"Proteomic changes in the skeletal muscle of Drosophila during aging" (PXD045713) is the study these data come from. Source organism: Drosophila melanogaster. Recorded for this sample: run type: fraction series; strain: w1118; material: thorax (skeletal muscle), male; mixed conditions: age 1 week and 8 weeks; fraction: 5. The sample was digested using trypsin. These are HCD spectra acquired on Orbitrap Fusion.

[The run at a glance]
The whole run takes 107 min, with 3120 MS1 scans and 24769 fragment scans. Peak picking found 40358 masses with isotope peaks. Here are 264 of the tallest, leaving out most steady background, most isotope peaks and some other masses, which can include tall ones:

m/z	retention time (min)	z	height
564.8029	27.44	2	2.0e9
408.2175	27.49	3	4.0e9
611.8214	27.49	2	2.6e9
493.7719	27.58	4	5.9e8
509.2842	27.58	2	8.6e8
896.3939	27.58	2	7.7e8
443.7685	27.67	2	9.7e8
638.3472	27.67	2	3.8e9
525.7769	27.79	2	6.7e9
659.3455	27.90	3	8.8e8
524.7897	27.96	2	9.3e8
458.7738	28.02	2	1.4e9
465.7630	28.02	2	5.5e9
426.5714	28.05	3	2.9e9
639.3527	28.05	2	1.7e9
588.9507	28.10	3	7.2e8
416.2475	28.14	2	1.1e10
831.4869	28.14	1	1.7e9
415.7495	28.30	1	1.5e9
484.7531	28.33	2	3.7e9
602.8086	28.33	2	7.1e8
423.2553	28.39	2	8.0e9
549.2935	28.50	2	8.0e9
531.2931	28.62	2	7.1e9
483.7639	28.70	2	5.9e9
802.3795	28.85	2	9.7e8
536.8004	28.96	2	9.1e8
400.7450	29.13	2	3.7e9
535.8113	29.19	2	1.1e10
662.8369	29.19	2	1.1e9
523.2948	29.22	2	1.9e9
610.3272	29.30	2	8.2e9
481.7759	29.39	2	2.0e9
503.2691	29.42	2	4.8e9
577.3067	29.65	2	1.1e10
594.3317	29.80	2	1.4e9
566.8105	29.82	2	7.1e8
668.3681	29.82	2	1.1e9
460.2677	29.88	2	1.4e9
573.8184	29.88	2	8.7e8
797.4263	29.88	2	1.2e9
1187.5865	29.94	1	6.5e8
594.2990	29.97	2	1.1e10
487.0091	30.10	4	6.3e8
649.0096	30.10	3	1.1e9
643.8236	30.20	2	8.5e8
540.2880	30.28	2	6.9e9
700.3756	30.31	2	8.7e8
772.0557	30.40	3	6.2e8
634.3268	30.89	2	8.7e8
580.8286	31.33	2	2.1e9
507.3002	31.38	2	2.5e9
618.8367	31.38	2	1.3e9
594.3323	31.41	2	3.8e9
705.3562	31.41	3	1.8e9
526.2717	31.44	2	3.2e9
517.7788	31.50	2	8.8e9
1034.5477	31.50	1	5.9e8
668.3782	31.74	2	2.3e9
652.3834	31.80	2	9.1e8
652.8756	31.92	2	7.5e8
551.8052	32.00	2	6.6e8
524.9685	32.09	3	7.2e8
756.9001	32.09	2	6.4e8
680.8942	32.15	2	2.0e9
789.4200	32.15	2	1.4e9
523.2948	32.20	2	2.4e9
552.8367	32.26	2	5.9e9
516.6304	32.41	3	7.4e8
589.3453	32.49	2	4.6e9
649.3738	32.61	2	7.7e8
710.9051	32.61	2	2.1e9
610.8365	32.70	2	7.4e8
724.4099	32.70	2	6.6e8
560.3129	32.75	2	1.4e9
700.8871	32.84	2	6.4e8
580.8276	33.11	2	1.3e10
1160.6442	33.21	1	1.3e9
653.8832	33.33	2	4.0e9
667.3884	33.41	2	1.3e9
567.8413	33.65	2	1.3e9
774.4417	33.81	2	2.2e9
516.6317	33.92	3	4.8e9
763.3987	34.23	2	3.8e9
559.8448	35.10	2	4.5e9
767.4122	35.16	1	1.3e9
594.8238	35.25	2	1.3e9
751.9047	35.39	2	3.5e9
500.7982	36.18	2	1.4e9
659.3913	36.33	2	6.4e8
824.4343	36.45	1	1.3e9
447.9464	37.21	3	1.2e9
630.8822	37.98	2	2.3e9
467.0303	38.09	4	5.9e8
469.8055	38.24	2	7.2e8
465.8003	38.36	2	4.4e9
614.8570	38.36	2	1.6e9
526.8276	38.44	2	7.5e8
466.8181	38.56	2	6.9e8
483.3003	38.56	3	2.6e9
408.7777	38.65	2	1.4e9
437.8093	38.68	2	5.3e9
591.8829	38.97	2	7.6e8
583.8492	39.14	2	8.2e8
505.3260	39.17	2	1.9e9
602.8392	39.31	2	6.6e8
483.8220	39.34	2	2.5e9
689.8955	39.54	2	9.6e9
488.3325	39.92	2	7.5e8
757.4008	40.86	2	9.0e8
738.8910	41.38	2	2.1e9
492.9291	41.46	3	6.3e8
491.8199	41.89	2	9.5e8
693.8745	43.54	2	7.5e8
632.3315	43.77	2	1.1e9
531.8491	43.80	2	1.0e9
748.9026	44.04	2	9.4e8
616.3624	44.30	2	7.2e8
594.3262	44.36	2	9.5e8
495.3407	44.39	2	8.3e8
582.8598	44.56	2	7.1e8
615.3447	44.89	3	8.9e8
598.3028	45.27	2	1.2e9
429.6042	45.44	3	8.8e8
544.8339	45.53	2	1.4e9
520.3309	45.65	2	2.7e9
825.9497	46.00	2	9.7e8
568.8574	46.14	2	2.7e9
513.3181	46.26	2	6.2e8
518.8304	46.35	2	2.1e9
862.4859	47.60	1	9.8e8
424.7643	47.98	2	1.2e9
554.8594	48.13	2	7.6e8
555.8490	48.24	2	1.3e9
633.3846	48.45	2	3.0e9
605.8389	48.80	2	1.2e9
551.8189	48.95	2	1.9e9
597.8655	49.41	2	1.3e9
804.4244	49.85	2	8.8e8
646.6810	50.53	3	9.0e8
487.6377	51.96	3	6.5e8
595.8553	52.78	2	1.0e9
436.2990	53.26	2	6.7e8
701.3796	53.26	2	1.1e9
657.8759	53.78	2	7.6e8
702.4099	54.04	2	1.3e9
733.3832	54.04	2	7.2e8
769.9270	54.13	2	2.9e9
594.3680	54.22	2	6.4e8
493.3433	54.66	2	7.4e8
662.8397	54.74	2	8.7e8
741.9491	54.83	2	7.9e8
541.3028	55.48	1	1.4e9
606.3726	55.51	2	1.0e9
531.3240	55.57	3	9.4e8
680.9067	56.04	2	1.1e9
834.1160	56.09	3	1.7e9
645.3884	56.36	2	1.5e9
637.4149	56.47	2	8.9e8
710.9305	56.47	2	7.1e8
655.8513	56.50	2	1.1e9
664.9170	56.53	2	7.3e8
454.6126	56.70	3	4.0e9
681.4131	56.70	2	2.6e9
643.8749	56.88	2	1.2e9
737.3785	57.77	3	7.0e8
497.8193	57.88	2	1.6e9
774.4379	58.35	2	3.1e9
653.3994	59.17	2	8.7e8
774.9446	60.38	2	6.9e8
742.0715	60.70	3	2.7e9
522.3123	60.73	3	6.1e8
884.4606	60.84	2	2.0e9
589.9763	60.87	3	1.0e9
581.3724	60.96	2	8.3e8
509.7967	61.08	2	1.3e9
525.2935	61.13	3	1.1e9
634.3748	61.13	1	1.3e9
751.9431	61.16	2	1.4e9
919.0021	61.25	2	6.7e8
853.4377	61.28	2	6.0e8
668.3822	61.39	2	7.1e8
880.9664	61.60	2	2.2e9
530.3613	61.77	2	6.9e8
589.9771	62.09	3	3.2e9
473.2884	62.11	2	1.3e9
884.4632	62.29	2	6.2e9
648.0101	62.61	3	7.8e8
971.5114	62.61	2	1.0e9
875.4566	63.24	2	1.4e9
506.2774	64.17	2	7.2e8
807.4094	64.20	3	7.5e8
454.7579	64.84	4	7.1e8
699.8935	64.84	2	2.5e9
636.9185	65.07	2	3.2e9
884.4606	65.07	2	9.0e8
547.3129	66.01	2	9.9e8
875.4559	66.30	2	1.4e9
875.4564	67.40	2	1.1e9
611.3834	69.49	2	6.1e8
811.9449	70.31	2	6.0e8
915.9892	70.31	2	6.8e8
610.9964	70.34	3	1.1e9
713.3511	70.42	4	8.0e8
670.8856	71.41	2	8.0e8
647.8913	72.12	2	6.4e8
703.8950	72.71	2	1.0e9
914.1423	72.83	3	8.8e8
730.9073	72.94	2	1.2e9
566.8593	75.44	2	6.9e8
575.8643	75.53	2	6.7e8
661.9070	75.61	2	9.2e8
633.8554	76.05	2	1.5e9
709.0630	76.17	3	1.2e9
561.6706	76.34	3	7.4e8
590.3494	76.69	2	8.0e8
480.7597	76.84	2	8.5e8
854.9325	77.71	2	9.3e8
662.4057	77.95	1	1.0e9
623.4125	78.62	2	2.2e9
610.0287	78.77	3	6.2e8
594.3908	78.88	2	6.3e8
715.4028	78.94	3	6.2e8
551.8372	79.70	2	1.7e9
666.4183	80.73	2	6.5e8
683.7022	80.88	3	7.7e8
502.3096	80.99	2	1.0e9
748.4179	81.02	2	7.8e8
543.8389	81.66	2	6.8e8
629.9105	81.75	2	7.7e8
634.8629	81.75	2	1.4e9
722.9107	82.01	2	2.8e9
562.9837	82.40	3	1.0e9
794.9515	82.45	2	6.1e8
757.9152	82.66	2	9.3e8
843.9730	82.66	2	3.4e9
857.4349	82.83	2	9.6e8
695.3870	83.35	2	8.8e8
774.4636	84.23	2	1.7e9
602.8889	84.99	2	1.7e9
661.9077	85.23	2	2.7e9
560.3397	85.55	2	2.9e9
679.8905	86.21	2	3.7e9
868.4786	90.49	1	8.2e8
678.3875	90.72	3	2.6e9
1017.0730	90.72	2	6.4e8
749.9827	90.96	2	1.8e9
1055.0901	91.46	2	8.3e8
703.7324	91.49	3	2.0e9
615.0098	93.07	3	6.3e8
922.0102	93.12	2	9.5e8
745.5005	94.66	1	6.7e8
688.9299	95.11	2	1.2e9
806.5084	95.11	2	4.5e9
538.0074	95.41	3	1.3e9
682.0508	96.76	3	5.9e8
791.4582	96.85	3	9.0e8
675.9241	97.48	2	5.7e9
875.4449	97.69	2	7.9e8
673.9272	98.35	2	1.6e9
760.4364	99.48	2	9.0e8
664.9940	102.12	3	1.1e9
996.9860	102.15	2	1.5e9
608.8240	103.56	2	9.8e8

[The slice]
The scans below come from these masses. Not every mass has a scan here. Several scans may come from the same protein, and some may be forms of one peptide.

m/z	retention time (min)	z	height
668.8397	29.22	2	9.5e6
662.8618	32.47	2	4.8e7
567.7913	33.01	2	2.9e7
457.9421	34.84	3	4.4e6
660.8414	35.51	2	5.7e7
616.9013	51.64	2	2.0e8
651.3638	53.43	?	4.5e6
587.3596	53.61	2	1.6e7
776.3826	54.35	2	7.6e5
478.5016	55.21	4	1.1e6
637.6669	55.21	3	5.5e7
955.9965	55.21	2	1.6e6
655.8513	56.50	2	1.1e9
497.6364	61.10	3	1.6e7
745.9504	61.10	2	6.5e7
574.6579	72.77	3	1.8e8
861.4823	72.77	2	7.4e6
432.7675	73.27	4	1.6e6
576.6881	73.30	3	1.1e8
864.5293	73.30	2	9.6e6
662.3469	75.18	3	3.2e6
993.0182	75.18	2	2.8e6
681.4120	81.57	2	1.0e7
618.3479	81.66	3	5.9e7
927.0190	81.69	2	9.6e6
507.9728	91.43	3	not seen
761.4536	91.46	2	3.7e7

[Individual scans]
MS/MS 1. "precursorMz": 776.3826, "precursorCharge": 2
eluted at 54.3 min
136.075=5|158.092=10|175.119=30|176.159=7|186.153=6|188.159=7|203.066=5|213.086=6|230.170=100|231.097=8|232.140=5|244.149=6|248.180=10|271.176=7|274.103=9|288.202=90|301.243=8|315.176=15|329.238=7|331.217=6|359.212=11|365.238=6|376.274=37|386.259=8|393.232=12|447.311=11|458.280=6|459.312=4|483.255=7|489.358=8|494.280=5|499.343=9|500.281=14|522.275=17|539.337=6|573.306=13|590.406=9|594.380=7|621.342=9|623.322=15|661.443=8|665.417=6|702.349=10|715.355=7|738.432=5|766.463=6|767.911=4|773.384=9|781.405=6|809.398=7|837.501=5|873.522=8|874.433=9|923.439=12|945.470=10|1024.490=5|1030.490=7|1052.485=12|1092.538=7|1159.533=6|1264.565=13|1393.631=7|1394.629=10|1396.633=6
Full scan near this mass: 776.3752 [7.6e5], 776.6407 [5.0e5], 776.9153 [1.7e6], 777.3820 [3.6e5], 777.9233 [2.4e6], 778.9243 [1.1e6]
Peak labels: 175.119 is y1; 288.202 is y2; 500.281 is y4; 1030.490 is y8; 1159.533 is y9; 393.232 is b1; 522.275 is b2; 623.322 is b3; 809.398 is b4; 923.439 is b5; 1052.485 is b6; 1264.565 is b8; 158.092 is y1-NH3; 271.176 is y2-NH3; 483.255 is y4-NH3; 365.238 is a1; 494.280 is a2; 781.405 is a4; 1024.490 is a6; 136.075 is imm Y; 230.170 is whole tag
Match: [TMT6plex]-YETWNEPDLR
ID confidence: 99%
Source protein: Alpha-L-iduronidase (Idua, Q9VKJ8)

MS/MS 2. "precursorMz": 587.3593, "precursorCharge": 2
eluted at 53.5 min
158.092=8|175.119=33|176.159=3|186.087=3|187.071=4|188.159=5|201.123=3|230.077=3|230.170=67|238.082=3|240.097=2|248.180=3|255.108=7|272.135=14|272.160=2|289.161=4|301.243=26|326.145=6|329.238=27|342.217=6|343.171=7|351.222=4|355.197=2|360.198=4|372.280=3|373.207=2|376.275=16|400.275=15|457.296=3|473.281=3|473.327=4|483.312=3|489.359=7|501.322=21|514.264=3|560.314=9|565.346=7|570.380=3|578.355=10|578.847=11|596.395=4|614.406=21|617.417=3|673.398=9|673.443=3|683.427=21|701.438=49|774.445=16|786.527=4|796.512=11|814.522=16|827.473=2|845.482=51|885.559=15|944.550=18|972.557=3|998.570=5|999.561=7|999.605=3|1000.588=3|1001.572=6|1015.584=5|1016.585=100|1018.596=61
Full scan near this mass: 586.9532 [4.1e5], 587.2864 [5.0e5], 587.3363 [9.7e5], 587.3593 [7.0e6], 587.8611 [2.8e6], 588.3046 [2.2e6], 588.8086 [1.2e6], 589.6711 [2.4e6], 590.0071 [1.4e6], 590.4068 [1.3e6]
Peak labels: 175.119 is y1; 289.161 is y2; 360.198 is y3; 473.281 is y4; 560.314 is y5; 673.398 is y6; 774.445 is y7; 845.482 is y8; 329.238 is b1; 400.275 is b2; 501.322 is b3; 614.406 is b4; 701.438 is b5; 814.522 is b6; 885.559 is b7; 999.605 is b8; 158.092 is y1-NH3; 272.135 is y2-NH3; 343.171 is y3-NH3; 827.473 is y8-H2O; 483.312 is b3-H2O; 596.395 is b4-H2O; 683.427 is b5-H2O; 796.512 is b6-H2O; 301.243 is a1; 372.280 is a2; 473.327 is a3; 673.443 is a5; 786.527 is a6; 578.355 is prec-H2O++; 578.847 is prec-NH3++; 186.087 is internal AN; 201.123 is internal LS; 272.160 is internal SLA; 373.207 is internal ATLS; 230.170 is whole tag
Match: [TMT6plex]-VATLSLANR
ID confidence: 99%
Source protein: IP21982p (Spn2-RA, C5WLL8)

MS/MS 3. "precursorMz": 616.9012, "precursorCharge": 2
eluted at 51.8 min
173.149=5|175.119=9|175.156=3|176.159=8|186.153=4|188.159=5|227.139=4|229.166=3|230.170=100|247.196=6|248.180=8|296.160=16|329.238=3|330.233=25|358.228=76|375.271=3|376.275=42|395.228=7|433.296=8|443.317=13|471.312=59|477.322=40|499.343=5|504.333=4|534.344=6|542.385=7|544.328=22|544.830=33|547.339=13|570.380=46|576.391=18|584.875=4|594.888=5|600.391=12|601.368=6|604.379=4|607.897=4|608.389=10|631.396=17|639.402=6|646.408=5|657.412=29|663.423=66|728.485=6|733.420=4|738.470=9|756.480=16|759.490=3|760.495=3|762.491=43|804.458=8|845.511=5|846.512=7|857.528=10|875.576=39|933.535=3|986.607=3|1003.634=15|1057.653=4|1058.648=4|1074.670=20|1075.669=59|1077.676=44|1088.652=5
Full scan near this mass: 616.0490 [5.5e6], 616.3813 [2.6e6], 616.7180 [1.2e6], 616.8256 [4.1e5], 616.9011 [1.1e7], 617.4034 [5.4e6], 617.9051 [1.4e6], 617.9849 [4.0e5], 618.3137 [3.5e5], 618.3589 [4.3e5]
Peak labels: 376.275 is y1; 477.322 is y2; 576.391 is y3; 663.423 is y4; 762.491 is y5; 875.576 is y6; 358.228 is b1; 471.312 is b2; 570.380 is b3; 657.412 is b4; 756.480 is b5; 857.528 is b6; 639.402 is b4-H2O; 738.470 is b5-H2O; 330.233 is a1; 443.317 is a2; 542.385 is a3; 728.485 is a5; 607.897 is prec-H2O++; 608.389 is prec-NH3++; 230.170 is whole tag
Match: [TMT6plex]-QLVSVTK[TMT6plex]
ID confidence: 99%
Source protein: Heat shock protein 83 (Hsp83, P02828)

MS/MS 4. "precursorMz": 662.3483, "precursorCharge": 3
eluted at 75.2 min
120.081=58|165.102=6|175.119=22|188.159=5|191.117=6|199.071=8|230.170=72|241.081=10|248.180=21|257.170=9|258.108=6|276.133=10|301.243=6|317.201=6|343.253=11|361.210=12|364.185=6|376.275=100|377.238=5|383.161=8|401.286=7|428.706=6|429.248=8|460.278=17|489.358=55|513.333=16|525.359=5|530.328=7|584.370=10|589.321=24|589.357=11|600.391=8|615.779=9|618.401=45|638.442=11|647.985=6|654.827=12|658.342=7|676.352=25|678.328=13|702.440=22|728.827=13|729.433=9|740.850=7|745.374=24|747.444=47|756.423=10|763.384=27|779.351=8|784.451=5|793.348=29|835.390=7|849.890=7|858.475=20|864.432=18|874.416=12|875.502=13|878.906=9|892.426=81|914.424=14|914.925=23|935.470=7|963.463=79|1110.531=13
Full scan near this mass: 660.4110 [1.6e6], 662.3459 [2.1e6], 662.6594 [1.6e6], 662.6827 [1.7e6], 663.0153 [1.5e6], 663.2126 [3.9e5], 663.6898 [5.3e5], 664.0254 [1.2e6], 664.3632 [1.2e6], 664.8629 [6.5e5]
Peak labels: 376.275 is y1; 489.358 is y2; 618.401 is y3; 747.444 is y4; 875.502 is y5; 361.210 is b1; 460.278 is b2; 589.321 is b3; 676.352 is b4; 763.384 is b5; 892.426 is b6; 963.463 is b7; 1110.531 is b8; 600.391 is y3-H2O; 729.433 is y4-H2O; 858.475 is y5-NH3; 429.248 is y5-H2O++; 658.342 is b4-H2O; 745.374 is b5-H2O; 874.416 is b6-H2O; 864.432 is a6; 935.470 is a7; 258.108 is internal QE; 276.133 is internal FQ; 120.081 is imm F; 230.170 is whole tag
Match: [TMT6plex]-MVESSEAFQEELK[TMT6plex]
ID confidence: 99%
Source protein: Brahma-associated protein 111kD (Bap111, Q9BIW6)

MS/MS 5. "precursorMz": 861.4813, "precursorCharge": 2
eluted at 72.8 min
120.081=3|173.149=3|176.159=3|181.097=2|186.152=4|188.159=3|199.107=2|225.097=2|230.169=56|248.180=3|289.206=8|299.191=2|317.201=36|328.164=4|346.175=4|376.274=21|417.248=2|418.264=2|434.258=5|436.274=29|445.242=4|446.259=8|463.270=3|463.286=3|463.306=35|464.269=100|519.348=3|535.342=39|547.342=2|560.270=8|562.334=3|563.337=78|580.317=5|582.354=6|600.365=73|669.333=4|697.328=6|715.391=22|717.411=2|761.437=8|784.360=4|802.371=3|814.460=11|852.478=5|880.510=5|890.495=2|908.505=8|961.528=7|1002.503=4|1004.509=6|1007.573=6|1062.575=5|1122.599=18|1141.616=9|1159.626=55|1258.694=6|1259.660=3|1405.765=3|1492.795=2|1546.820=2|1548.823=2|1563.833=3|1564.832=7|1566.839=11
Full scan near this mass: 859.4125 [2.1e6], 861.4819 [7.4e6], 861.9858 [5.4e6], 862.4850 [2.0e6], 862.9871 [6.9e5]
Peak labels: 376.274 is y1; 463.306 is y2; 600.365 is y3; 715.391 is y4; 814.460 is y5; 961.528 is y6; 1062.575 is y7; 1159.626 is y8; 580.317 is y8++; 1258.694 is y9; 1405.765 is y10; 317.201 is b1; 464.269 is b2; 563.337 is b3; 761.437 is b5; 908.505 is b6; 1007.573 is b7; 1122.599 is b8; 1259.660 is b9; 582.354 is y3-H2O; 1141.616 is y8-H2O; 446.259 is b2-H2O; 890.495 is b6-H2O; 289.206 is a1; 436.274 is a2; 535.342 is a3; 880.510 is a6; 852.478 is prec-H2O++; 181.097 is internal PT-H2O; 199.107 is internal PT; 225.097 is internal HS; 328.164 is internal PTF-H2O; 346.175 is internal PTF; 445.242 is internal FVPT; 560.270 is internal PTFVD; 697.328 is internal PTFVDH; 120.081 is imm F; 230.169 is whole tag
Match: [TMT6plex]-SFVPTFVDHSK[TMT6plex]
ID confidence: 99%
Source protein: Cytochrome P450 4g1 (Cyp4g1, Q9V3S0)

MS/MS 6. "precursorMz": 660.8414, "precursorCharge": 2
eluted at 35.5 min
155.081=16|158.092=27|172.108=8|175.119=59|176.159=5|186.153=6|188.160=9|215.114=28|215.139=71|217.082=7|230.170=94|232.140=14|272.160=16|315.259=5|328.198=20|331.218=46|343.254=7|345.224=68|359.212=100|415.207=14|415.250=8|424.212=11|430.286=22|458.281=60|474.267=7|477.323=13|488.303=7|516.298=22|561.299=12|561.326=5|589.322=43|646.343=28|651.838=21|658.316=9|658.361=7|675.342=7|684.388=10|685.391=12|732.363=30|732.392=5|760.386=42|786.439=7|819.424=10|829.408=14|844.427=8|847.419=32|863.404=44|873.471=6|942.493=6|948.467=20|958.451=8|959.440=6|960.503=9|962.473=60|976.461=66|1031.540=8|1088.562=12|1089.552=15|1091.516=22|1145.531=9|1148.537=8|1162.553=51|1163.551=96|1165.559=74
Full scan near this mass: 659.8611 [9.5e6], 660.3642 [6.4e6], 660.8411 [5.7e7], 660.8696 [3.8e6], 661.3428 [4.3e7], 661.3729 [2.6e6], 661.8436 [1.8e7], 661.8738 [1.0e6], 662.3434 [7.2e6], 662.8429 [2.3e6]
Peak labels: 175.119 is y1; 232.140 is y2; 345.224 is y3; 474.267 is y4; 561.299 is y5; 675.342 is y6; 732.363 is y7; 863.404 is y8; 962.473 is y9; 359.212 is b1; 458.281 is b2; 589.322 is b3; 646.343 is b4; 760.386 is b5; 847.419 is b6; 976.461 is b7; 1089.552 is b8; 158.092 is y1-NH3; 215.114 is y2-NH3; 328.198 is y3-NH3; 658.316 is y6-NH3; 829.408 is b6-H2O; 958.451 is b7-H2O; 959.440 is b7-NH3; 331.218 is a1; 430.286 is a2; 561.326 is a3; 732.392 is a5; 819.424 is a6; 948.467 is a7; 651.838 is prec-H2O++; 217.082 is internal SE; 230.170 is whole tag
Match: [TMT6plex]-EVMGNSELGR
ID confidence: 99%
Source protein: Cytochrome P450 4e2 (Cyp4e2, Q27606)

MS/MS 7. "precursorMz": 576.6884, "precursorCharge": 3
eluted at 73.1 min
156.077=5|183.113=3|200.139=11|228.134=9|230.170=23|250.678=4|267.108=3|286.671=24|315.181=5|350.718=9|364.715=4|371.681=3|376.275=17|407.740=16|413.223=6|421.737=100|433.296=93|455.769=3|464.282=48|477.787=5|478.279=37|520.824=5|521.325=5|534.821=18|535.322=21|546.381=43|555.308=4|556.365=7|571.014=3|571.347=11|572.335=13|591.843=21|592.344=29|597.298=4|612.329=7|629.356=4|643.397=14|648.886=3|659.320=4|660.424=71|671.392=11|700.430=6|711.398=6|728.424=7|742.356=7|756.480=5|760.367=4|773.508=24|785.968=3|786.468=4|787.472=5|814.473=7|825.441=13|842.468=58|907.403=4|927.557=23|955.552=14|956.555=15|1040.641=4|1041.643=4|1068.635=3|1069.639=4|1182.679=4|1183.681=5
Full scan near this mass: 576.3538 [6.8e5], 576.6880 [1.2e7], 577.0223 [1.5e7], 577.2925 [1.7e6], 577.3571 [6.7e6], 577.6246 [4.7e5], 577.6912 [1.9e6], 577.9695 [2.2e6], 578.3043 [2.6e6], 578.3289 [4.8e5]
Peak labels: 376.275 is y1; 433.296 is y2; 546.381 is y3; 660.424 is y4; 773.508 is y5; 572.335 is b3; 286.671 is b3++; 629.356 is b4; 315.181 is b4++; 728.424 is b5; 364.715 is b5++; 842.468 is b6; 421.737 is b6++; 955.552 is b7; 478.279 is b7++; 1068.635 is b8; 534.821 is b8++; 1182.679 is b9; 591.843 is b9++; 643.397 is y4-NH3; 756.480 is y5-NH3; 555.308 is b3-NH3; 612.329 is b4-NH3; 711.398 is b5-NH3; 825.441 is b6-NH3; 413.223 is b6-NH3++; 700.430 is a5; 814.473 is a6; 927.557 is a7; 1040.641 is a8; 571.014 is prec-NH3+++; 200.139 is internal NI-CO; 228.134 is internal NI; 230.170 is whole tag; 535.322 is b8++ isotope; 592.344 is b9++ isotope; 956.555 is b7 isotope; 1041.643 is a8 isotope; 1069.639 is b8 isotope; 1183.681 is b9 isotope
Match: [TMT6plex]-RADGVNILNLGK[TMT6plex]
ID confidence: 99%
Source protein: Small ribosomal subunit protein uS2 (sta, P38979)

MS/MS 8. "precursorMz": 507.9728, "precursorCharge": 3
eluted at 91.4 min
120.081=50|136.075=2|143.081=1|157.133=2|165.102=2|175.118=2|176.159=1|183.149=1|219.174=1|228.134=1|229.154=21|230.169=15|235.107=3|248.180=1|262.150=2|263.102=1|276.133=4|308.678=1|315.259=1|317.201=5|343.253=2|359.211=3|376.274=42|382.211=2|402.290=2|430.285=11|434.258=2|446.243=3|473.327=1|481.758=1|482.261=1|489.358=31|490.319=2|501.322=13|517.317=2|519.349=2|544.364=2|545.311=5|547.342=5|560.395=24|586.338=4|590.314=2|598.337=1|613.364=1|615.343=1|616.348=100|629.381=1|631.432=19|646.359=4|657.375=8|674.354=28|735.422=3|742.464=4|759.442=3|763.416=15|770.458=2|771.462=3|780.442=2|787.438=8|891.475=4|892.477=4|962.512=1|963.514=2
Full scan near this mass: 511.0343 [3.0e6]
Peak labels: 376.274 is y1; 489.358 is y2; 560.395 is y3; 631.432 is y4; 317.201 is b1; 430.285 is b2; 501.322 is b3; 616.348 is b4; 763.416 is b5; 891.475 is b6; 962.512 is b7; 742.464 is y5-NH3; 598.337 is b4-H2O; 402.290 is a2; 473.327 is a3; 735.422 is a5; 143.081 is internal AA; 235.107 is internal DF-CO; 263.102 is internal DF; 276.133 is internal FQ; 120.081 is imm F; 230.169 is whole tag; 892.477 is b6 isotope; 963.514 is b7 isotope
Match: [TMT6plex]-SLADFQAALK[TMT6plex]
ID confidence: 99%
Source protein: 26S proteasome non-ATPase regulatory subunit 11 (Rpn6, Q7KLV9)

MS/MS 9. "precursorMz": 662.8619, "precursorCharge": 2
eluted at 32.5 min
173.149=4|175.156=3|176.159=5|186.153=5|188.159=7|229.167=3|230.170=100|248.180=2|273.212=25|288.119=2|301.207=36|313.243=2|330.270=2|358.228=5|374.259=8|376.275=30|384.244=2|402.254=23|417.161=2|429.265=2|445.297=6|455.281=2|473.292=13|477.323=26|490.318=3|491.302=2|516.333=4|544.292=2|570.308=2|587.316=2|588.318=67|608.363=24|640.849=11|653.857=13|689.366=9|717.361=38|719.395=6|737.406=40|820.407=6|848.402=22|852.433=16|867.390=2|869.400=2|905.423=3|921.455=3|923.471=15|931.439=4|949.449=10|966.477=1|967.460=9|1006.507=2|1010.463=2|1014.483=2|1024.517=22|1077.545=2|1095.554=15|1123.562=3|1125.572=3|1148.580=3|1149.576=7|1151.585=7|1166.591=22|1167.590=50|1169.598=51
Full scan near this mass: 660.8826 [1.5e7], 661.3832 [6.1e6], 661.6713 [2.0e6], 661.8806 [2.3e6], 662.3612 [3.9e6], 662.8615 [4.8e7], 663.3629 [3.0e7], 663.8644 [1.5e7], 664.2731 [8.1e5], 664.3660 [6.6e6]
Peak labels: 376.275 is y1; 477.323 is y2; 608.363 is y3; 737.406 is y4; 852.433 is y5; 923.471 is y6; 1024.517 is y7; 301.207 is b1; 402.254 is b2; 473.292 is b3; 588.318 is b4; 717.361 is b5; 848.402 is b6; 949.449 is b7; 719.395 is y4-H2O; 1006.507 is y7-H2O; 384.244 is b2-H2O; 455.281 is b3-H2O; 570.308 is b4-H2O; 931.439 is b7-H2O; 273.212 is a1; 374.259 is a2; 445.297 is a3; 689.366 is a5; 820.407 is a6; 921.455 is a7; 653.857 is prec-H2O++; 288.119 is internal TAD; 417.161 is internal TADE; 230.170 is whole tag
Match: [TMT6plex]-ATADEMTK[TMT6plex]
ID confidence: 99%
Source protein: Histone deacetylase HDAC1 (HDAC1, Q94517)

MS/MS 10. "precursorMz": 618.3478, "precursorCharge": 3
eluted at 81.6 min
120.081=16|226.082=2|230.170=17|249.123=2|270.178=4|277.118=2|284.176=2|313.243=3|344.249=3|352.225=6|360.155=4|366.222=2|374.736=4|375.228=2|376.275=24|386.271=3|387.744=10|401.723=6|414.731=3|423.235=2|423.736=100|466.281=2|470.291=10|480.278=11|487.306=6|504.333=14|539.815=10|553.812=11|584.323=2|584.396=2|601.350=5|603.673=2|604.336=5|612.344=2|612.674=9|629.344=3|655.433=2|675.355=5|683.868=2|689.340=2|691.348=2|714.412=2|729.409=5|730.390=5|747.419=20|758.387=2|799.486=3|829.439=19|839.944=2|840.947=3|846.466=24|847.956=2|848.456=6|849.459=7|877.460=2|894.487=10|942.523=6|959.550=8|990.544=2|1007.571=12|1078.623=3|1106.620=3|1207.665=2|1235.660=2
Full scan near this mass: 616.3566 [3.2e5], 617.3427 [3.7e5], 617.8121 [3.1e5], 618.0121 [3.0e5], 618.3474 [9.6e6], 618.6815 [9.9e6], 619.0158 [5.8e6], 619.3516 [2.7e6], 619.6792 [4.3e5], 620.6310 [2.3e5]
Peak labels: 376.275 is y1; 504.333 is y2; 747.419 is y4; 894.487 is y5; 1007.571 is y6; 683.868 is y9++; 386.271 is b1; 366.222 is b4++; 846.466 is b5; 423.736 is b5++; 959.550 is b6; 480.278 is b6++; 1106.620 is b7; 553.812 is b7++; 1235.660 is b8; 675.355 is b9++; 487.306 is y2-NH3; 601.350 is y3-NH3; 729.409 is y4-H2O; 730.390 is y4-NH3; 877.460 is y5-NH3; 990.544 is y6-NH3; 470.291 is b2-NH3; 284.176 is b3-NH3++; 714.412 is b4-NH3; 829.439 is b5-NH3; 414.731 is b5-H2O++; 942.523 is b6-NH3; 1078.623 is a7; 1207.665 is a8; 612.344 is prec-H2O+++; 612.674 is prec-NH3+++; 249.123 is internal FE-CO; 277.118 is internal FE; 360.155 is internal PFD; 120.081 is imm F; 230.170 is whole tag
Match: [TMT6plex]-RTPFDLFENQK[TMT6plex]
ID confidence: 99%
Source protein: Heat shock protein 83 (Hsp83, P02828)

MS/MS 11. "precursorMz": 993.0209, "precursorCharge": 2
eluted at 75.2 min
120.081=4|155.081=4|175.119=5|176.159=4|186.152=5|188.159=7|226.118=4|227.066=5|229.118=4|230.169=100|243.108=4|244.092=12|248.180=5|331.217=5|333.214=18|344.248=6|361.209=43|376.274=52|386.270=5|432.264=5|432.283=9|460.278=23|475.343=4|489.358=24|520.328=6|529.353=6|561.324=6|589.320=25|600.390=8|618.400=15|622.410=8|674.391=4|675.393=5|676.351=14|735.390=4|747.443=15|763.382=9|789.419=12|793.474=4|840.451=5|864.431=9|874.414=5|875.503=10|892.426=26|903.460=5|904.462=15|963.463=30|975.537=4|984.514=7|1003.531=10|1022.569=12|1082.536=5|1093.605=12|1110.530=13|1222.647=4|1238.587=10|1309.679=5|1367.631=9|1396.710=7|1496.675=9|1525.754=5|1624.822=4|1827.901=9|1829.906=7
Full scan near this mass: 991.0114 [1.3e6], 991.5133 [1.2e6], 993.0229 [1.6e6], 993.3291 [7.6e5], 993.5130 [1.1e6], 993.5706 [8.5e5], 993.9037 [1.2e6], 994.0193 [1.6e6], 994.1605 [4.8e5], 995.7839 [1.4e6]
The same neutral mass as scan 4, in a different charge state and at about the same time. Shared peaks include that scan's b6, b7, b8, y1, y2, y3, y4 and y5.
Peak labels: 376.274 is y1; 489.358 is y2; 618.400 is y3; 747.443 is y4; 875.503 is y5; 1022.569 is y6; 1093.605 is y7; 1222.647 is y8; 1309.679 is y9; 1396.710 is y10; 1525.754 is y11; 1624.822 is y12; 361.209 is b1; 460.278 is b2; 589.320 is b3; 676.351 is b4; 763.382 is b5; 892.426 is b6; 963.463 is b7; 1110.530 is b8; 1238.587 is b9; 1367.631 is b10; 1496.675 is b11; 600.390 is y3-H2O; 874.414 is b6-H2O; 333.214 is a1; 432.283 is a2; 561.324 is a3; 735.390 is a5; 864.431 is a6; 1082.536 is a8; 229.118 is internal VE; 120.081 is imm F; 230.169 is whole tag
Match: [TMT6plex]-MVESSEAFQEELK[TMT6plex]
ID confidence: 99%
Source protein: Brahma-associated protein 111kD (Bap111, Q9BIW6)

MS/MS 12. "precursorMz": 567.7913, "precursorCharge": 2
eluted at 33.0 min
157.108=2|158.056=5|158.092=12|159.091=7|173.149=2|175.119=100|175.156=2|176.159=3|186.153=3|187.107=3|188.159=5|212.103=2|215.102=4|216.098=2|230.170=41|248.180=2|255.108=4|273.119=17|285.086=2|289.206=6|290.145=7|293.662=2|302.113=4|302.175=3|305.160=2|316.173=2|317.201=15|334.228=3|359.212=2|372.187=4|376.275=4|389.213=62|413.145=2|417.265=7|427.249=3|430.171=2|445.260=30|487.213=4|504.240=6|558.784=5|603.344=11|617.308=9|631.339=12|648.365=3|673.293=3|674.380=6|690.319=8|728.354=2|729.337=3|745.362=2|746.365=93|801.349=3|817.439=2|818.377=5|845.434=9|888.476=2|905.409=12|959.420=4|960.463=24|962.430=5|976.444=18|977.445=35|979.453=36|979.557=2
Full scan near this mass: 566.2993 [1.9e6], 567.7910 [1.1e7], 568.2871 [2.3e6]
Peak labels: 175.119 is y1; 290.145 is y2; 389.213 is y3; 504.240 is y4; 690.319 is y5; 818.377 is y6; 317.201 is b1; 445.260 is b2; 631.339 is b3; 746.365 is b4; 845.434 is b5; 960.463 is b6; 157.108 is y1-H2O; 158.092 is y1-NH3; 273.119 is y2-NH3; 372.187 is y3-NH3; 487.213 is y4-NH3; 673.293 is y5-NH3; 801.349 is y6-NH3; 427.249 is b2-H2O; 728.354 is b4-H2O; 729.337 is b4-NH3; 289.206 is a1; 417.265 is a2; 603.344 is a3; 817.439 is a5; 558.784 is prec-H2O++; 187.107 is internal DV-CO; 215.102 is internal DV; 302.113 is internal WD; 430.171 is internal QWD; 159.091 is imm W; 230.170 is whole tag
Match: [TMT6plex]-SQWDVDR
ID confidence: 99%
Source protein: Connector of kinase to AP-1, isoform E (Cka, D3DML3)

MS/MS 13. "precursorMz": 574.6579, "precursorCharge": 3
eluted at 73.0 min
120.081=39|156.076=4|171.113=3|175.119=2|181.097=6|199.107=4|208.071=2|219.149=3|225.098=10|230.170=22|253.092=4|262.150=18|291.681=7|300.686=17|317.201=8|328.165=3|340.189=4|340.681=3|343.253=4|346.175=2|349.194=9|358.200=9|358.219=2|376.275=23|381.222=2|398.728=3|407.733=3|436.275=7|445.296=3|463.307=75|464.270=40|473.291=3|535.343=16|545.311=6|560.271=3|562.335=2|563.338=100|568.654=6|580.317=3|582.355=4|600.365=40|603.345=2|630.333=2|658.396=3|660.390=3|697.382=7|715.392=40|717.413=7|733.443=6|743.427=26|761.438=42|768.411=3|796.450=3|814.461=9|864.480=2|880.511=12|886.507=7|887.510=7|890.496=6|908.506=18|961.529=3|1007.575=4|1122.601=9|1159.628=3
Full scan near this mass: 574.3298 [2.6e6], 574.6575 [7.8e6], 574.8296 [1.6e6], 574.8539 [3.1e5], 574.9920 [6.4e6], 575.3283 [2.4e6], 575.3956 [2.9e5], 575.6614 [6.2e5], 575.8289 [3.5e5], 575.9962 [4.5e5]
The same neutral mass as scan 5, in a different charge state and at about the same time. Recurring here: that scan's y1, y2, y3, y4, y5, y6, y8 and y8++.
Peak labels: 376.275 is y1; 463.307 is y2; 600.365 is y3; 300.686 is y3++; 715.392 is y4; 358.200 is y4++; 814.461 is y5; 407.733 is y5++; 961.529 is y6; 1159.628 is y8; 580.317 is y8++; 317.201 is b1; 464.270 is b2; 563.338 is b3; 660.390 is b4; 761.438 is b5; 908.506 is b6; 1007.575 is b7; 1122.601 is b8; 630.333 is b9++; 445.296 is y2-H2O; 582.355 is y3-H2O; 291.681 is y3-H2O++; 697.382 is y4-H2O; 349.194 is y4-H2O++; 796.450 is y5-H2O; 398.728 is y5-H2O++; 743.427 is b5-H2O; 890.496 is b6-H2O; 436.275 is a2; 535.343 is a3; 733.443 is a5; 880.511 is a6; 568.654 is prec-H2O+++; 171.113 is internal PT-CO; 181.097 is internal PT-H2O; 199.107 is internal PT; 225.098 is internal HS; 253.092 is internal DH; 328.165 is internal PTF-H2O; 346.175 is internal PTF; 560.271 is internal PTFVD; 120.081 is imm F; 230.170 is whole tag
Match: [TMT6plex]-SFVPTFVDHSK[TMT6plex]
ID confidence: 99%
Source protein: Cytochrome P450 4g1 (Cyp4g1, Q9V3S0)

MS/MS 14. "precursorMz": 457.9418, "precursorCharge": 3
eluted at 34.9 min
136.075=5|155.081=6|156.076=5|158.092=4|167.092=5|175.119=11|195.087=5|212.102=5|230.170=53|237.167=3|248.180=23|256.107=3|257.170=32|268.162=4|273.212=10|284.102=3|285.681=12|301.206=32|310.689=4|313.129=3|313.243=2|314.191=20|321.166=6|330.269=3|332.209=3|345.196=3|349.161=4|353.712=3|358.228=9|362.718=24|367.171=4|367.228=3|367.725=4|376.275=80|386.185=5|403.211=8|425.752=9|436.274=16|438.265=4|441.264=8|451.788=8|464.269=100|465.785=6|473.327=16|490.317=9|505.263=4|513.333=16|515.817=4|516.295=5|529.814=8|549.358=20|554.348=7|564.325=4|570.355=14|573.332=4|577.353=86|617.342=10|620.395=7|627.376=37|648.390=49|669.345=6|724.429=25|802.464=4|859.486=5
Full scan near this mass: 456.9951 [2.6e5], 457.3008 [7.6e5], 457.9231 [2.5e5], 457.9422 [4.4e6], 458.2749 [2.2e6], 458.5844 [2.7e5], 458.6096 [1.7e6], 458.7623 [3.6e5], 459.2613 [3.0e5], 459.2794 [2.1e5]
Peak labels: 376.275 is y1; 513.333 is y2; 257.170 is y2++; 570.355 is y3; 285.681 is y3++; 627.376 is y4; 314.191 is y4++; 724.429 is y5; 362.718 is y5++; 301.206 is b1; 464.269 is b2; 577.353 is b3; 648.390 is b4; 802.464 is b6; 859.486 is b7; 273.212 is a1; 436.274 is a2; 549.358 is a3; 620.395 is a4; 155.081 is internal PG; 167.092 is internal GH-CO; 195.087 is internal GH; 212.102 is internal PGG; 349.161 is internal PGGH; 136.075 is imm Y; 230.170 is whole tag
Match: [TMT6plex]-AYLAPGGHK[TMT6plex]
ID confidence: 99%
Source protein: Very long chain fatty acid elongase 6 (Baldspot, Q9VV87)

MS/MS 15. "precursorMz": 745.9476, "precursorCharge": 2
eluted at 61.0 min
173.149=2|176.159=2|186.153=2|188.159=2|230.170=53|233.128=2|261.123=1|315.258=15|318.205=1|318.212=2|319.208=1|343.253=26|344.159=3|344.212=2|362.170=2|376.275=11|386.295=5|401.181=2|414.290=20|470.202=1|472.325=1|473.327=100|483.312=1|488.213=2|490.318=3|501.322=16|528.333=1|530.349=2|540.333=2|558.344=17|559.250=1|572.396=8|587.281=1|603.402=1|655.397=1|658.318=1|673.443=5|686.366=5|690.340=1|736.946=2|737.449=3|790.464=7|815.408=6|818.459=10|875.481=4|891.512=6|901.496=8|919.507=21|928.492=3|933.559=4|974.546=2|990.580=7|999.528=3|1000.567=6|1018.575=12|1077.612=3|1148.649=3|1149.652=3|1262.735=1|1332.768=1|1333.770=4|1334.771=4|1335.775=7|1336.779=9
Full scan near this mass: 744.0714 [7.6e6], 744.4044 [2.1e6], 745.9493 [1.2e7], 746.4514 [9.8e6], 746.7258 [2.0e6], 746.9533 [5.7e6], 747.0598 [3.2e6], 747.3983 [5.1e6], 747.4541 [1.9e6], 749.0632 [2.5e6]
Peak labels: 376.275 is y1; 473.327 is y2; 572.396 is y3; 673.443 is y4; 933.559 is y6; 990.580 is y7; 1077.612 is y8; 1148.649 is y9; 343.253 is b1; 414.290 is b2; 501.322 is b3; 558.344 is b4; 655.397 is b5; 818.459 is b6; 919.507 is b7; 1018.575 is b8; 483.312 is b3-H2O; 540.333 is b4-H2O; 901.496 is b7-H2O; 1000.567 is b8-H2O; 315.258 is a1; 386.295 is a2; 530.349 is a4; 790.464 is a6; 891.512 is a7; 736.946 is prec-H2O++; 233.128 is internal PY-CO; 261.123 is internal PY; 344.159 is internal PYT-H2O; 362.170 is internal PYT; 230.170 is whole tag; 737.449 is prec-H2O++ isotope; 1149.652 is y9 isotope
Match: [TMT6plex]-LASGPYTVPK[TMT6plex]
ID confidence: 90%
Source protein: Cytochrome P450 4g1 (Cyp4g1, Q9V3S0)

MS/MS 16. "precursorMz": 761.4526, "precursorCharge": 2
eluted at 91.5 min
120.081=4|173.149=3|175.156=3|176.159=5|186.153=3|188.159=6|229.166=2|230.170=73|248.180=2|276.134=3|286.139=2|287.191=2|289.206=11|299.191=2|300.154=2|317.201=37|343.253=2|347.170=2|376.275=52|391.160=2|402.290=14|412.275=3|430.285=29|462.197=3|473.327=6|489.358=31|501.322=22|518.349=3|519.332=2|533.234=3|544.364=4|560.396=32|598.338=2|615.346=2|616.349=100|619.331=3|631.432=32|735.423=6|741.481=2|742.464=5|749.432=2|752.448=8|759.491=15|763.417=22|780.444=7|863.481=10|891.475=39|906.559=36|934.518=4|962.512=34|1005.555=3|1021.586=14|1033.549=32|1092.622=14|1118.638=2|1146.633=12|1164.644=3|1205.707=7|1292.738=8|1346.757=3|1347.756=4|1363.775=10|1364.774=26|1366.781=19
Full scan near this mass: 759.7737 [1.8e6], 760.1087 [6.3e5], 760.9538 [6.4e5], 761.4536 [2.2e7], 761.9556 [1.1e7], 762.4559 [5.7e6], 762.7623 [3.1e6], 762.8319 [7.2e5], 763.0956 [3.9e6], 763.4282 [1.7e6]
Same neutral mass as scan 8, at another charge and at about the same time. Shared peaks include scan 8's b4, b5, b6, b7, y1, y2, y3 and y4.
Peak labels: 376.275 is y1; 489.358 is y2; 560.396 is y3; 631.432 is y4; 759.491 is y5; 906.559 is y6; 1021.586 is y7; 1092.622 is y8; 1205.707 is y9; 317.201 is b1; 430.285 is b2; 501.322 is b3; 616.349 is b4; 763.417 is b5; 891.475 is b6; 962.512 is b7; 1033.549 is b8; 1146.633 is b9; 742.464 is y5-NH3; 412.275 is b2-H2O; 598.338 is b4-H2O; 289.206 is a1; 402.290 is a2; 473.327 is a3; 735.423 is a5; 863.481 is a6; 934.518 is a7; 1005.555 is a8; 1118.638 is a9; 752.448 is prec-H2O++; 276.134 is internal FQ; 300.154 is internal LAD; 347.170 is internal FQA; 391.160 is internal DFQ; 462.197 is internal ADFQ; 120.081 is imm F; 230.170 is whole tag
Match: [TMT6plex]-SLADFQAALK[TMT6plex]
ID confidence: 99%
Source protein: 26S proteasome non-ATPase regulatory subunit 11 (Rpn6, Q7KLV9)

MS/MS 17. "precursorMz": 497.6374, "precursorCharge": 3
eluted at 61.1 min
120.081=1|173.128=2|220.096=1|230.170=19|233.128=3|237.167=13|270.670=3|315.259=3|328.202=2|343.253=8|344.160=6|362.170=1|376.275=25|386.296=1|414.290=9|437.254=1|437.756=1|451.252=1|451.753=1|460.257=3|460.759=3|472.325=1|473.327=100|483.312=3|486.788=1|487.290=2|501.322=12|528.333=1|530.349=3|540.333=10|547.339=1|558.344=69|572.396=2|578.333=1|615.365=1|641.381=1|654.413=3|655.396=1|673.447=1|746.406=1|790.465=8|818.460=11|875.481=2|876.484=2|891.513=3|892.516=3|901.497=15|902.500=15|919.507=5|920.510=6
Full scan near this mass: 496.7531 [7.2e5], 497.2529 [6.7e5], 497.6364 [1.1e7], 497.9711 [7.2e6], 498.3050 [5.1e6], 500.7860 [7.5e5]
The same neutral mass as scan 15, at another charge and at about the same time. Shared peaks include scan 15's b4, b5, b6, b7, y1, y2, y3 and y4.
Peak labels: 376.275 is y1; 473.327 is y2; 237.167 is y2++; 572.396 is y3; 673.447 is y4; 343.253 is b1; 414.290 is b2; 501.322 is b3; 558.344 is b4; 655.396 is b5; 818.460 is b6; 919.507 is b7; 486.788 is y7-H2O++; 483.312 is b3-H2O; 540.333 is b4-H2O; 901.497 is b7-H2O; 315.259 is a1; 386.296 is a2; 530.349 is a4; 790.465 is a6; 891.513 is a7; 344.160 is internal PYT-H2O; 362.170 is internal PYT; 230.170 is whole tag; 487.290 is y7-H2O++ isotope; 892.516 is a7 isotope; 902.500 is b7-H2O isotope; 920.510 is b7 isotope
Match: [TMT6plex]-LASGPYTVPK[TMT6plex]
ID confidence: 99%
Source protein: Cytochrome P450 4g1 (Cyp4g1, Q9V3S0)

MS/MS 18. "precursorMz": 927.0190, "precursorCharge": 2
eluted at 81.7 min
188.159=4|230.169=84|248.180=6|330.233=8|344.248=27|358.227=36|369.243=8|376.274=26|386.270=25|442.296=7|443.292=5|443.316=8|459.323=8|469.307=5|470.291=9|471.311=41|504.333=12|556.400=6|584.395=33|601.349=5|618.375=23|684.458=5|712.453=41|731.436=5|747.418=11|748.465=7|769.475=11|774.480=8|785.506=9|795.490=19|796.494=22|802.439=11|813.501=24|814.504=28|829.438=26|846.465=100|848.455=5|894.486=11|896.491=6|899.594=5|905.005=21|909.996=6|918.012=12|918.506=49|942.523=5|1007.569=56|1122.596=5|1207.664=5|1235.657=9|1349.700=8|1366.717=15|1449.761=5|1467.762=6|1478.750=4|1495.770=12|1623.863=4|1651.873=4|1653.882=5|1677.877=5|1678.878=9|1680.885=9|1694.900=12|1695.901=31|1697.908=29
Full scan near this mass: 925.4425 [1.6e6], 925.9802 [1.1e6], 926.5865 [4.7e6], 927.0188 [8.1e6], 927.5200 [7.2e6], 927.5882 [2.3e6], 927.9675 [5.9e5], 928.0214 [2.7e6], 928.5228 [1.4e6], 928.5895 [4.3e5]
The same neutral mass as scan 10, in a different charge state and at about the same time. The peaks in common include that scan's b1, b5, b8, y1, y2, y4, y5 and y6.
Peak labels: 376.274 is y1; 504.333 is y2; 618.375 is y3; 747.418 is y4; 894.486 is y5; 1007.569 is y6; 1122.596 is y7; 1366.717 is y9; 1467.762 is y10; 386.270 is b1; 731.436 is b4; 846.465 is b5; 1235.657 is b8; 1349.700 is b9; 601.349 is y3-NH3; 1449.761 is y10-H2O; 469.307 is b2-H2O; 470.291 is b2-NH3; 829.438 is b5-NH3; 942.523 is b6-NH3; 459.323 is a2; 1207.664 is a8; 918.012 is prec-H2O++; 918.506 is prec-NH3++; 230.169 is whole tag
Match: [TMT6plex]-RTPFDLFENQK[TMT6plex]
ID confidence: 99%
Source protein: Heat shock protein 83 (Hsp83, P02828)

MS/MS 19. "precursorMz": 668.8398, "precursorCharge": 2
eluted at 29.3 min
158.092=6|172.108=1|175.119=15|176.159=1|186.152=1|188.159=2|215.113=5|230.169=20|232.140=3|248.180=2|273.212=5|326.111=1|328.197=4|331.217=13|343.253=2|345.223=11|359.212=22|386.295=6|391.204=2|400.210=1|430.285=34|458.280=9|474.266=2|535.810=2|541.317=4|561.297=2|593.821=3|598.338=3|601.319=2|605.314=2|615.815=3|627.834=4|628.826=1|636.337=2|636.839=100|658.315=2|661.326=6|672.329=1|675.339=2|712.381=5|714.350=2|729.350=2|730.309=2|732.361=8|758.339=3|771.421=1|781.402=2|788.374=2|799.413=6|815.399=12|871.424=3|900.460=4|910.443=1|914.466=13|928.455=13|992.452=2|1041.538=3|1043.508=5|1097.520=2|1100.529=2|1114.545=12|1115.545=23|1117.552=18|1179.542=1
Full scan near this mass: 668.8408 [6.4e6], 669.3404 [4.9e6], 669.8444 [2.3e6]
Compared with scan 6, the neutral mass is about 16.00 Da heavier. The peaks in common include scan 6's b2, y1, y2, y3, y4, y5, y6 and y7. Moved by the same mass: that scan's b3 to 605.314, b7 to 992.452.
Peak labels: 175.119 is y1; 232.140 is y2; 345.223 is y3; 474.266 is y4; 561.297 is y5; 675.339 is y6; 732.361 is y7; 359.212 is b1; 458.280 is b2; 605.314 is b3; 992.452 is b7; 158.092 is y1-NH3; 215.113 is y2-NH3; 328.197 is y3-NH3; 658.315 is y6-NH3; 714.350 is y7-H2O; 815.399 is y8-CH4SO; 914.466 is y9-CH4SO; 541.317 is b3-CH4SO; 598.338 is b4-CH4SO; 712.381 is b5-CH4SO; 799.413 is b6-CH4SO; 928.455 is b7-CH4SO; 1041.538 is b8-CH4SO; 331.217 is a1; 430.285 is a2; 636.839 is prec-CH4SO++; 230.169 is whole tag
Match: [TMT6plex]-EVM[Oxidation]GNSELGR
ID confidence: 99%
Source protein: Cytochrome P450 4e2 (Cyp4e2, Q27606)

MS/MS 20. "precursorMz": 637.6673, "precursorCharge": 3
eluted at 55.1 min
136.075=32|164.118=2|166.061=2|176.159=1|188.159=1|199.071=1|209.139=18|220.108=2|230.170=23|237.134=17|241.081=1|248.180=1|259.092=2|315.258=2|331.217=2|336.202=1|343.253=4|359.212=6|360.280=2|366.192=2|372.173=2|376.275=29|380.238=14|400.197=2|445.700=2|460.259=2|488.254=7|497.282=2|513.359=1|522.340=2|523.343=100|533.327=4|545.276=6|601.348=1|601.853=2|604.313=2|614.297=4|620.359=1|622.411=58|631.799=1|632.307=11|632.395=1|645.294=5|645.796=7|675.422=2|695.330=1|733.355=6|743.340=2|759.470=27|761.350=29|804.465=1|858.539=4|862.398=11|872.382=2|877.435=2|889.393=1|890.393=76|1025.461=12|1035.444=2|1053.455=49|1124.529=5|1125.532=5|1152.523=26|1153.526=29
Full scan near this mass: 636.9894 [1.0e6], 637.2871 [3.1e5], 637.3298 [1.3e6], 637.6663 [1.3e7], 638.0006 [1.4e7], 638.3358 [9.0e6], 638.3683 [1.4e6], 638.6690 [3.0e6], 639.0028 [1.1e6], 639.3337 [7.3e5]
Peak labels: 376.275 is y1; 523.343 is y2; 622.411 is y3; 759.470 is y4; 380.238 is y4++; 858.539 is y5; 359.212 is b1; 488.254 is b2; 545.276 is b3; 632.307 is b4; 761.350 is b5; 890.393 is b6; 1053.455 is b7; 1152.523 is b8; 645.294 is b9++; 614.297 is b4-H2O; 743.340 is b5-H2O; 872.382 is b6-H2O; 1035.444 is b7-H2O; 331.217 is a1; 460.259 is a2; 604.313 is a4; 733.355 is a5; 862.398 is a6; 1025.461 is a7; 1124.529 is a8; 209.139 is internal VH-CO; 237.134 is internal VH; 241.081 is internal EE-H2O; 259.092 is internal EE; 336.202 is internal VHV; 400.197 is internal YVH; 136.075 is imm Y; 230.170 is whole tag; 645.796 is b9++ isotope; 1125.532 is a8 isotope; 1153.526 is b8 isotope
Match: [TMT6plex]-EEGSEEYVHVFK[TMT6plex]
ID confidence: 99%
Source protein: Oxysterol-binding protein (Osbp, O18397)

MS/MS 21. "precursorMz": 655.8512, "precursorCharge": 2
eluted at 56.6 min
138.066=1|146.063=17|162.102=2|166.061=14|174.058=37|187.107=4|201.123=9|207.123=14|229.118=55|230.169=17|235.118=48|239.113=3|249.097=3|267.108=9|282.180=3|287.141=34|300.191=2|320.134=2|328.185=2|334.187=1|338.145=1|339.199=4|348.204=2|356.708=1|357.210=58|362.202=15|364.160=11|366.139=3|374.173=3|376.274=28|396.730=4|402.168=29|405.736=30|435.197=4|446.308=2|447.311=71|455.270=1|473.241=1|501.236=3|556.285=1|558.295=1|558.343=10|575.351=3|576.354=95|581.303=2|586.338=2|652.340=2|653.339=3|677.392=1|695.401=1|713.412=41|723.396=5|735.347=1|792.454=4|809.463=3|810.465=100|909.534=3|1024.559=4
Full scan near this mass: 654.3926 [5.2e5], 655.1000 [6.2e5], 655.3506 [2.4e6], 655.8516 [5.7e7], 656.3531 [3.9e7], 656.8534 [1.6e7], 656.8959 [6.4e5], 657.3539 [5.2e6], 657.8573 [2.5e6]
Peak labels: 376.274 is y1; 447.311 is y2; 576.354 is y3; 713.412 is y4; 357.210 is y4++; 810.465 is y5; 405.736 is y5++; 909.534 is y6; 455.270 is y6++; 1024.559 is y7; 174.058 is b1; 287.141 is b2; 402.168 is b3; 501.236 is b4; 735.347 is b6; 558.343 is y3-H2O; 695.401 is y4-H2O; 348.204 is y4-H2O++; 792.454 is y5-H2O; 396.730 is y5-H2O++; 146.063 is a1; 374.173 is a3; 473.241 is a4; 201.123 is internal LD-CO; 207.123 is internal PH-CO; 229.118 is internal LD; 235.118 is internal PH; 239.113 is internal HE-CO; 249.097 is internal HE-H2O; 267.108 is internal HE; 320.134 is internal HEA-H2O; 328.185 is internal LDV; 334.187 is internal VPH; 338.145 is internal HEA; 364.160 is internal PHE; 435.197 is internal PHEA; 230.169 is whole tag
Match: [Acetyl]-MLDVPHEAK[TMT6plex]
ID confidence: 99%
Source protein: UTP--glucose-1-phosphate uridylyltransferase (Ugp, Q9VSW2)

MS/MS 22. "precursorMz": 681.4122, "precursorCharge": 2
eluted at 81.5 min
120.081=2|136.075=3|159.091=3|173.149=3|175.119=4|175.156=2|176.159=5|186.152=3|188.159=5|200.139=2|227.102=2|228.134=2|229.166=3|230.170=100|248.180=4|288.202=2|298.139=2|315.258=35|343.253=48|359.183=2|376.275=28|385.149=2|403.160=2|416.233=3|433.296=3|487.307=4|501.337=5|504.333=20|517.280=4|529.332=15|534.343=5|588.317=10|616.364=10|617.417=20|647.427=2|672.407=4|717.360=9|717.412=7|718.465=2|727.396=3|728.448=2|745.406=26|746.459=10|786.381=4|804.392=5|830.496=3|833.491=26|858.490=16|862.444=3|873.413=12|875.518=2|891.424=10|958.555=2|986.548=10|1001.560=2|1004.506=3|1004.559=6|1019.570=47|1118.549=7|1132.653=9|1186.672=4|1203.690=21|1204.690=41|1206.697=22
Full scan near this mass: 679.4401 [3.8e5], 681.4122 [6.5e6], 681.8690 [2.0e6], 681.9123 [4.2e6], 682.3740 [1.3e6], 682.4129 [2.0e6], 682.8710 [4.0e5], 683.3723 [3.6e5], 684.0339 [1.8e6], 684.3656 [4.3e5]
Peak labels: 376.275 is y1; 504.333 is y2; 617.417 is y3; 746.459 is y4; 833.491 is y5; 1019.570 is y6; 343.253 is b1; 529.332 is b2; 616.364 is b3; 745.406 is b4; 858.490 is b5; 986.548 is b6; 487.307 is y2-NH3; 728.448 is y4-H2O; 1001.560 is y6-H2O; 727.396 is b4-H2O; 315.258 is a1; 501.337 is a2; 717.412 is a4; 830.496 is a5; 958.555 is a6; 672.407 is prec-H2O++; 385.149 is internal WSE-H2O; 403.160 is internal WSE; 159.091 is imm W; 230.170 is whole tag
Match: [TMT6plex]-IWSELQK[TMT6plex]
ID confidence: 99%
Source protein: GM13341p (Dmel\CG2100, Q9VNH2)

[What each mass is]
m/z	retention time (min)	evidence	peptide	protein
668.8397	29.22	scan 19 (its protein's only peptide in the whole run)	[TMT6plex]-EVM[Oxidation]GNSELGR	Cyp4e2 (rests on one peptide)
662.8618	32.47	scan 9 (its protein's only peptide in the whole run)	[TMT6plex]-ATADEMTK[TMT6plex]	HDAC1 (rests on one peptide)
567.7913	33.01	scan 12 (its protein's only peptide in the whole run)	[TMT6plex]-SQWDVDR	Cka (rests on one peptide)
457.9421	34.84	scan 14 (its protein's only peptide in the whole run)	[TMT6plex]-AYLAPGGHK[TMT6plex]	Baldspot (rests on one peptide)
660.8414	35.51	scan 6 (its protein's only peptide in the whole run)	[TMT6plex]-EVMGNSELGR	Cyp4e2 (rests on one peptide)
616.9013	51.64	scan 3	[TMT6plex]-QLVSVTK[TMT6plex]	Hsp83
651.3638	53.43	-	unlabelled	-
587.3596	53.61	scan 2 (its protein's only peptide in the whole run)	[TMT6plex]-VATLSLANR	Spn2-RA (rests on one peptide)
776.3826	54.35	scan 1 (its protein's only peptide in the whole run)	[TMT6plex]-YETWNEPDLR	Idua (rests on one peptide)
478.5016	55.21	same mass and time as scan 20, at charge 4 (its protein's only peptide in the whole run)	[TMT6plex]-EEGSEEYVHVFK[TMT6plex]	Osbp (rests on one peptide)
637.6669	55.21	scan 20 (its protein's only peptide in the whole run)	[TMT6plex]-EEGSEEYVHVFK[TMT6plex]	Osbp (rests on one peptide)
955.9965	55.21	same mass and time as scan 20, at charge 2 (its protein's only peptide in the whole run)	[TMT6plex]-EEGSEEYVHVFK[TMT6plex]	Osbp (rests on one peptide)
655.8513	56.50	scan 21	[Acetyl]-MLDVPHEAK[TMT6plex]	Ugp
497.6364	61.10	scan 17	[TMT6plex]-LASGPYTVPK[TMT6plex]	Cyp4g1
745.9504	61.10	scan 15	[TMT6plex]-LASGPYTVPK[TMT6plex]	Cyp4g1
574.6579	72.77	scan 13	[TMT6plex]-SFVPTFVDHSK[TMT6plex]	Cyp4g1
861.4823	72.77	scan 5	[TMT6plex]-SFVPTFVDHSK[TMT6plex]	Cyp4g1
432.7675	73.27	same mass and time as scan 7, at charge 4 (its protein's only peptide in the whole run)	[TMT6plex]-RADGVNILNLGK[TMT6plex]	sta (rests on one peptide)
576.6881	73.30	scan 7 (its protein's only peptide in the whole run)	[TMT6plex]-RADGVNILNLGK[TMT6plex]	sta (rests on one peptide)
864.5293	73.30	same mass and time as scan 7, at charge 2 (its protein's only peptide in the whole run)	[TMT6plex]-RADGVNILNLGK[TMT6plex]	sta (rests on one peptide)
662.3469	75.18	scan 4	[TMT6plex]-MVESSEAFQEELK[TMT6plex]	Bap111
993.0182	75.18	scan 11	[TMT6plex]-MVESSEAFQEELK[TMT6plex]	Bap111
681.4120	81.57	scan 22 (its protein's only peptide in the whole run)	[TMT6plex]-IWSELQK[TMT6plex]	GM13341p (Q9VNH2) (rests on one peptide)
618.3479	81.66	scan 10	[TMT6plex]-RTPFDLFENQK[TMT6plex]	Hsp83
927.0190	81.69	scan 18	[TMT6plex]-RTPFDLFENQK[TMT6plex]	Hsp83
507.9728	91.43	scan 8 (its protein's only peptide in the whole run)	[TMT6plex]-SLADFQAALK[TMT6plex]	Rpn6 (rests on one peptide)
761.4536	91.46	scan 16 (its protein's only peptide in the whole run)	[TMT6plex]-SLADFQAALK[TMT6plex]	Rpn6 (rests on one peptide)

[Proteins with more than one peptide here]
- Scans 3, 10 and 18: 2 peptides of Heat shock protein 83 (Hsp83, P02828). These scans cover residues 331-341 and 525-531 of its 717 residues.
- Scans 5, 13, 15 and 17: 2 peptides of Cytochrome P450 4g1 (Cyp4g1, Q9V3S0). These scans cover residues 166-176 and 436-445 of its 556 residues.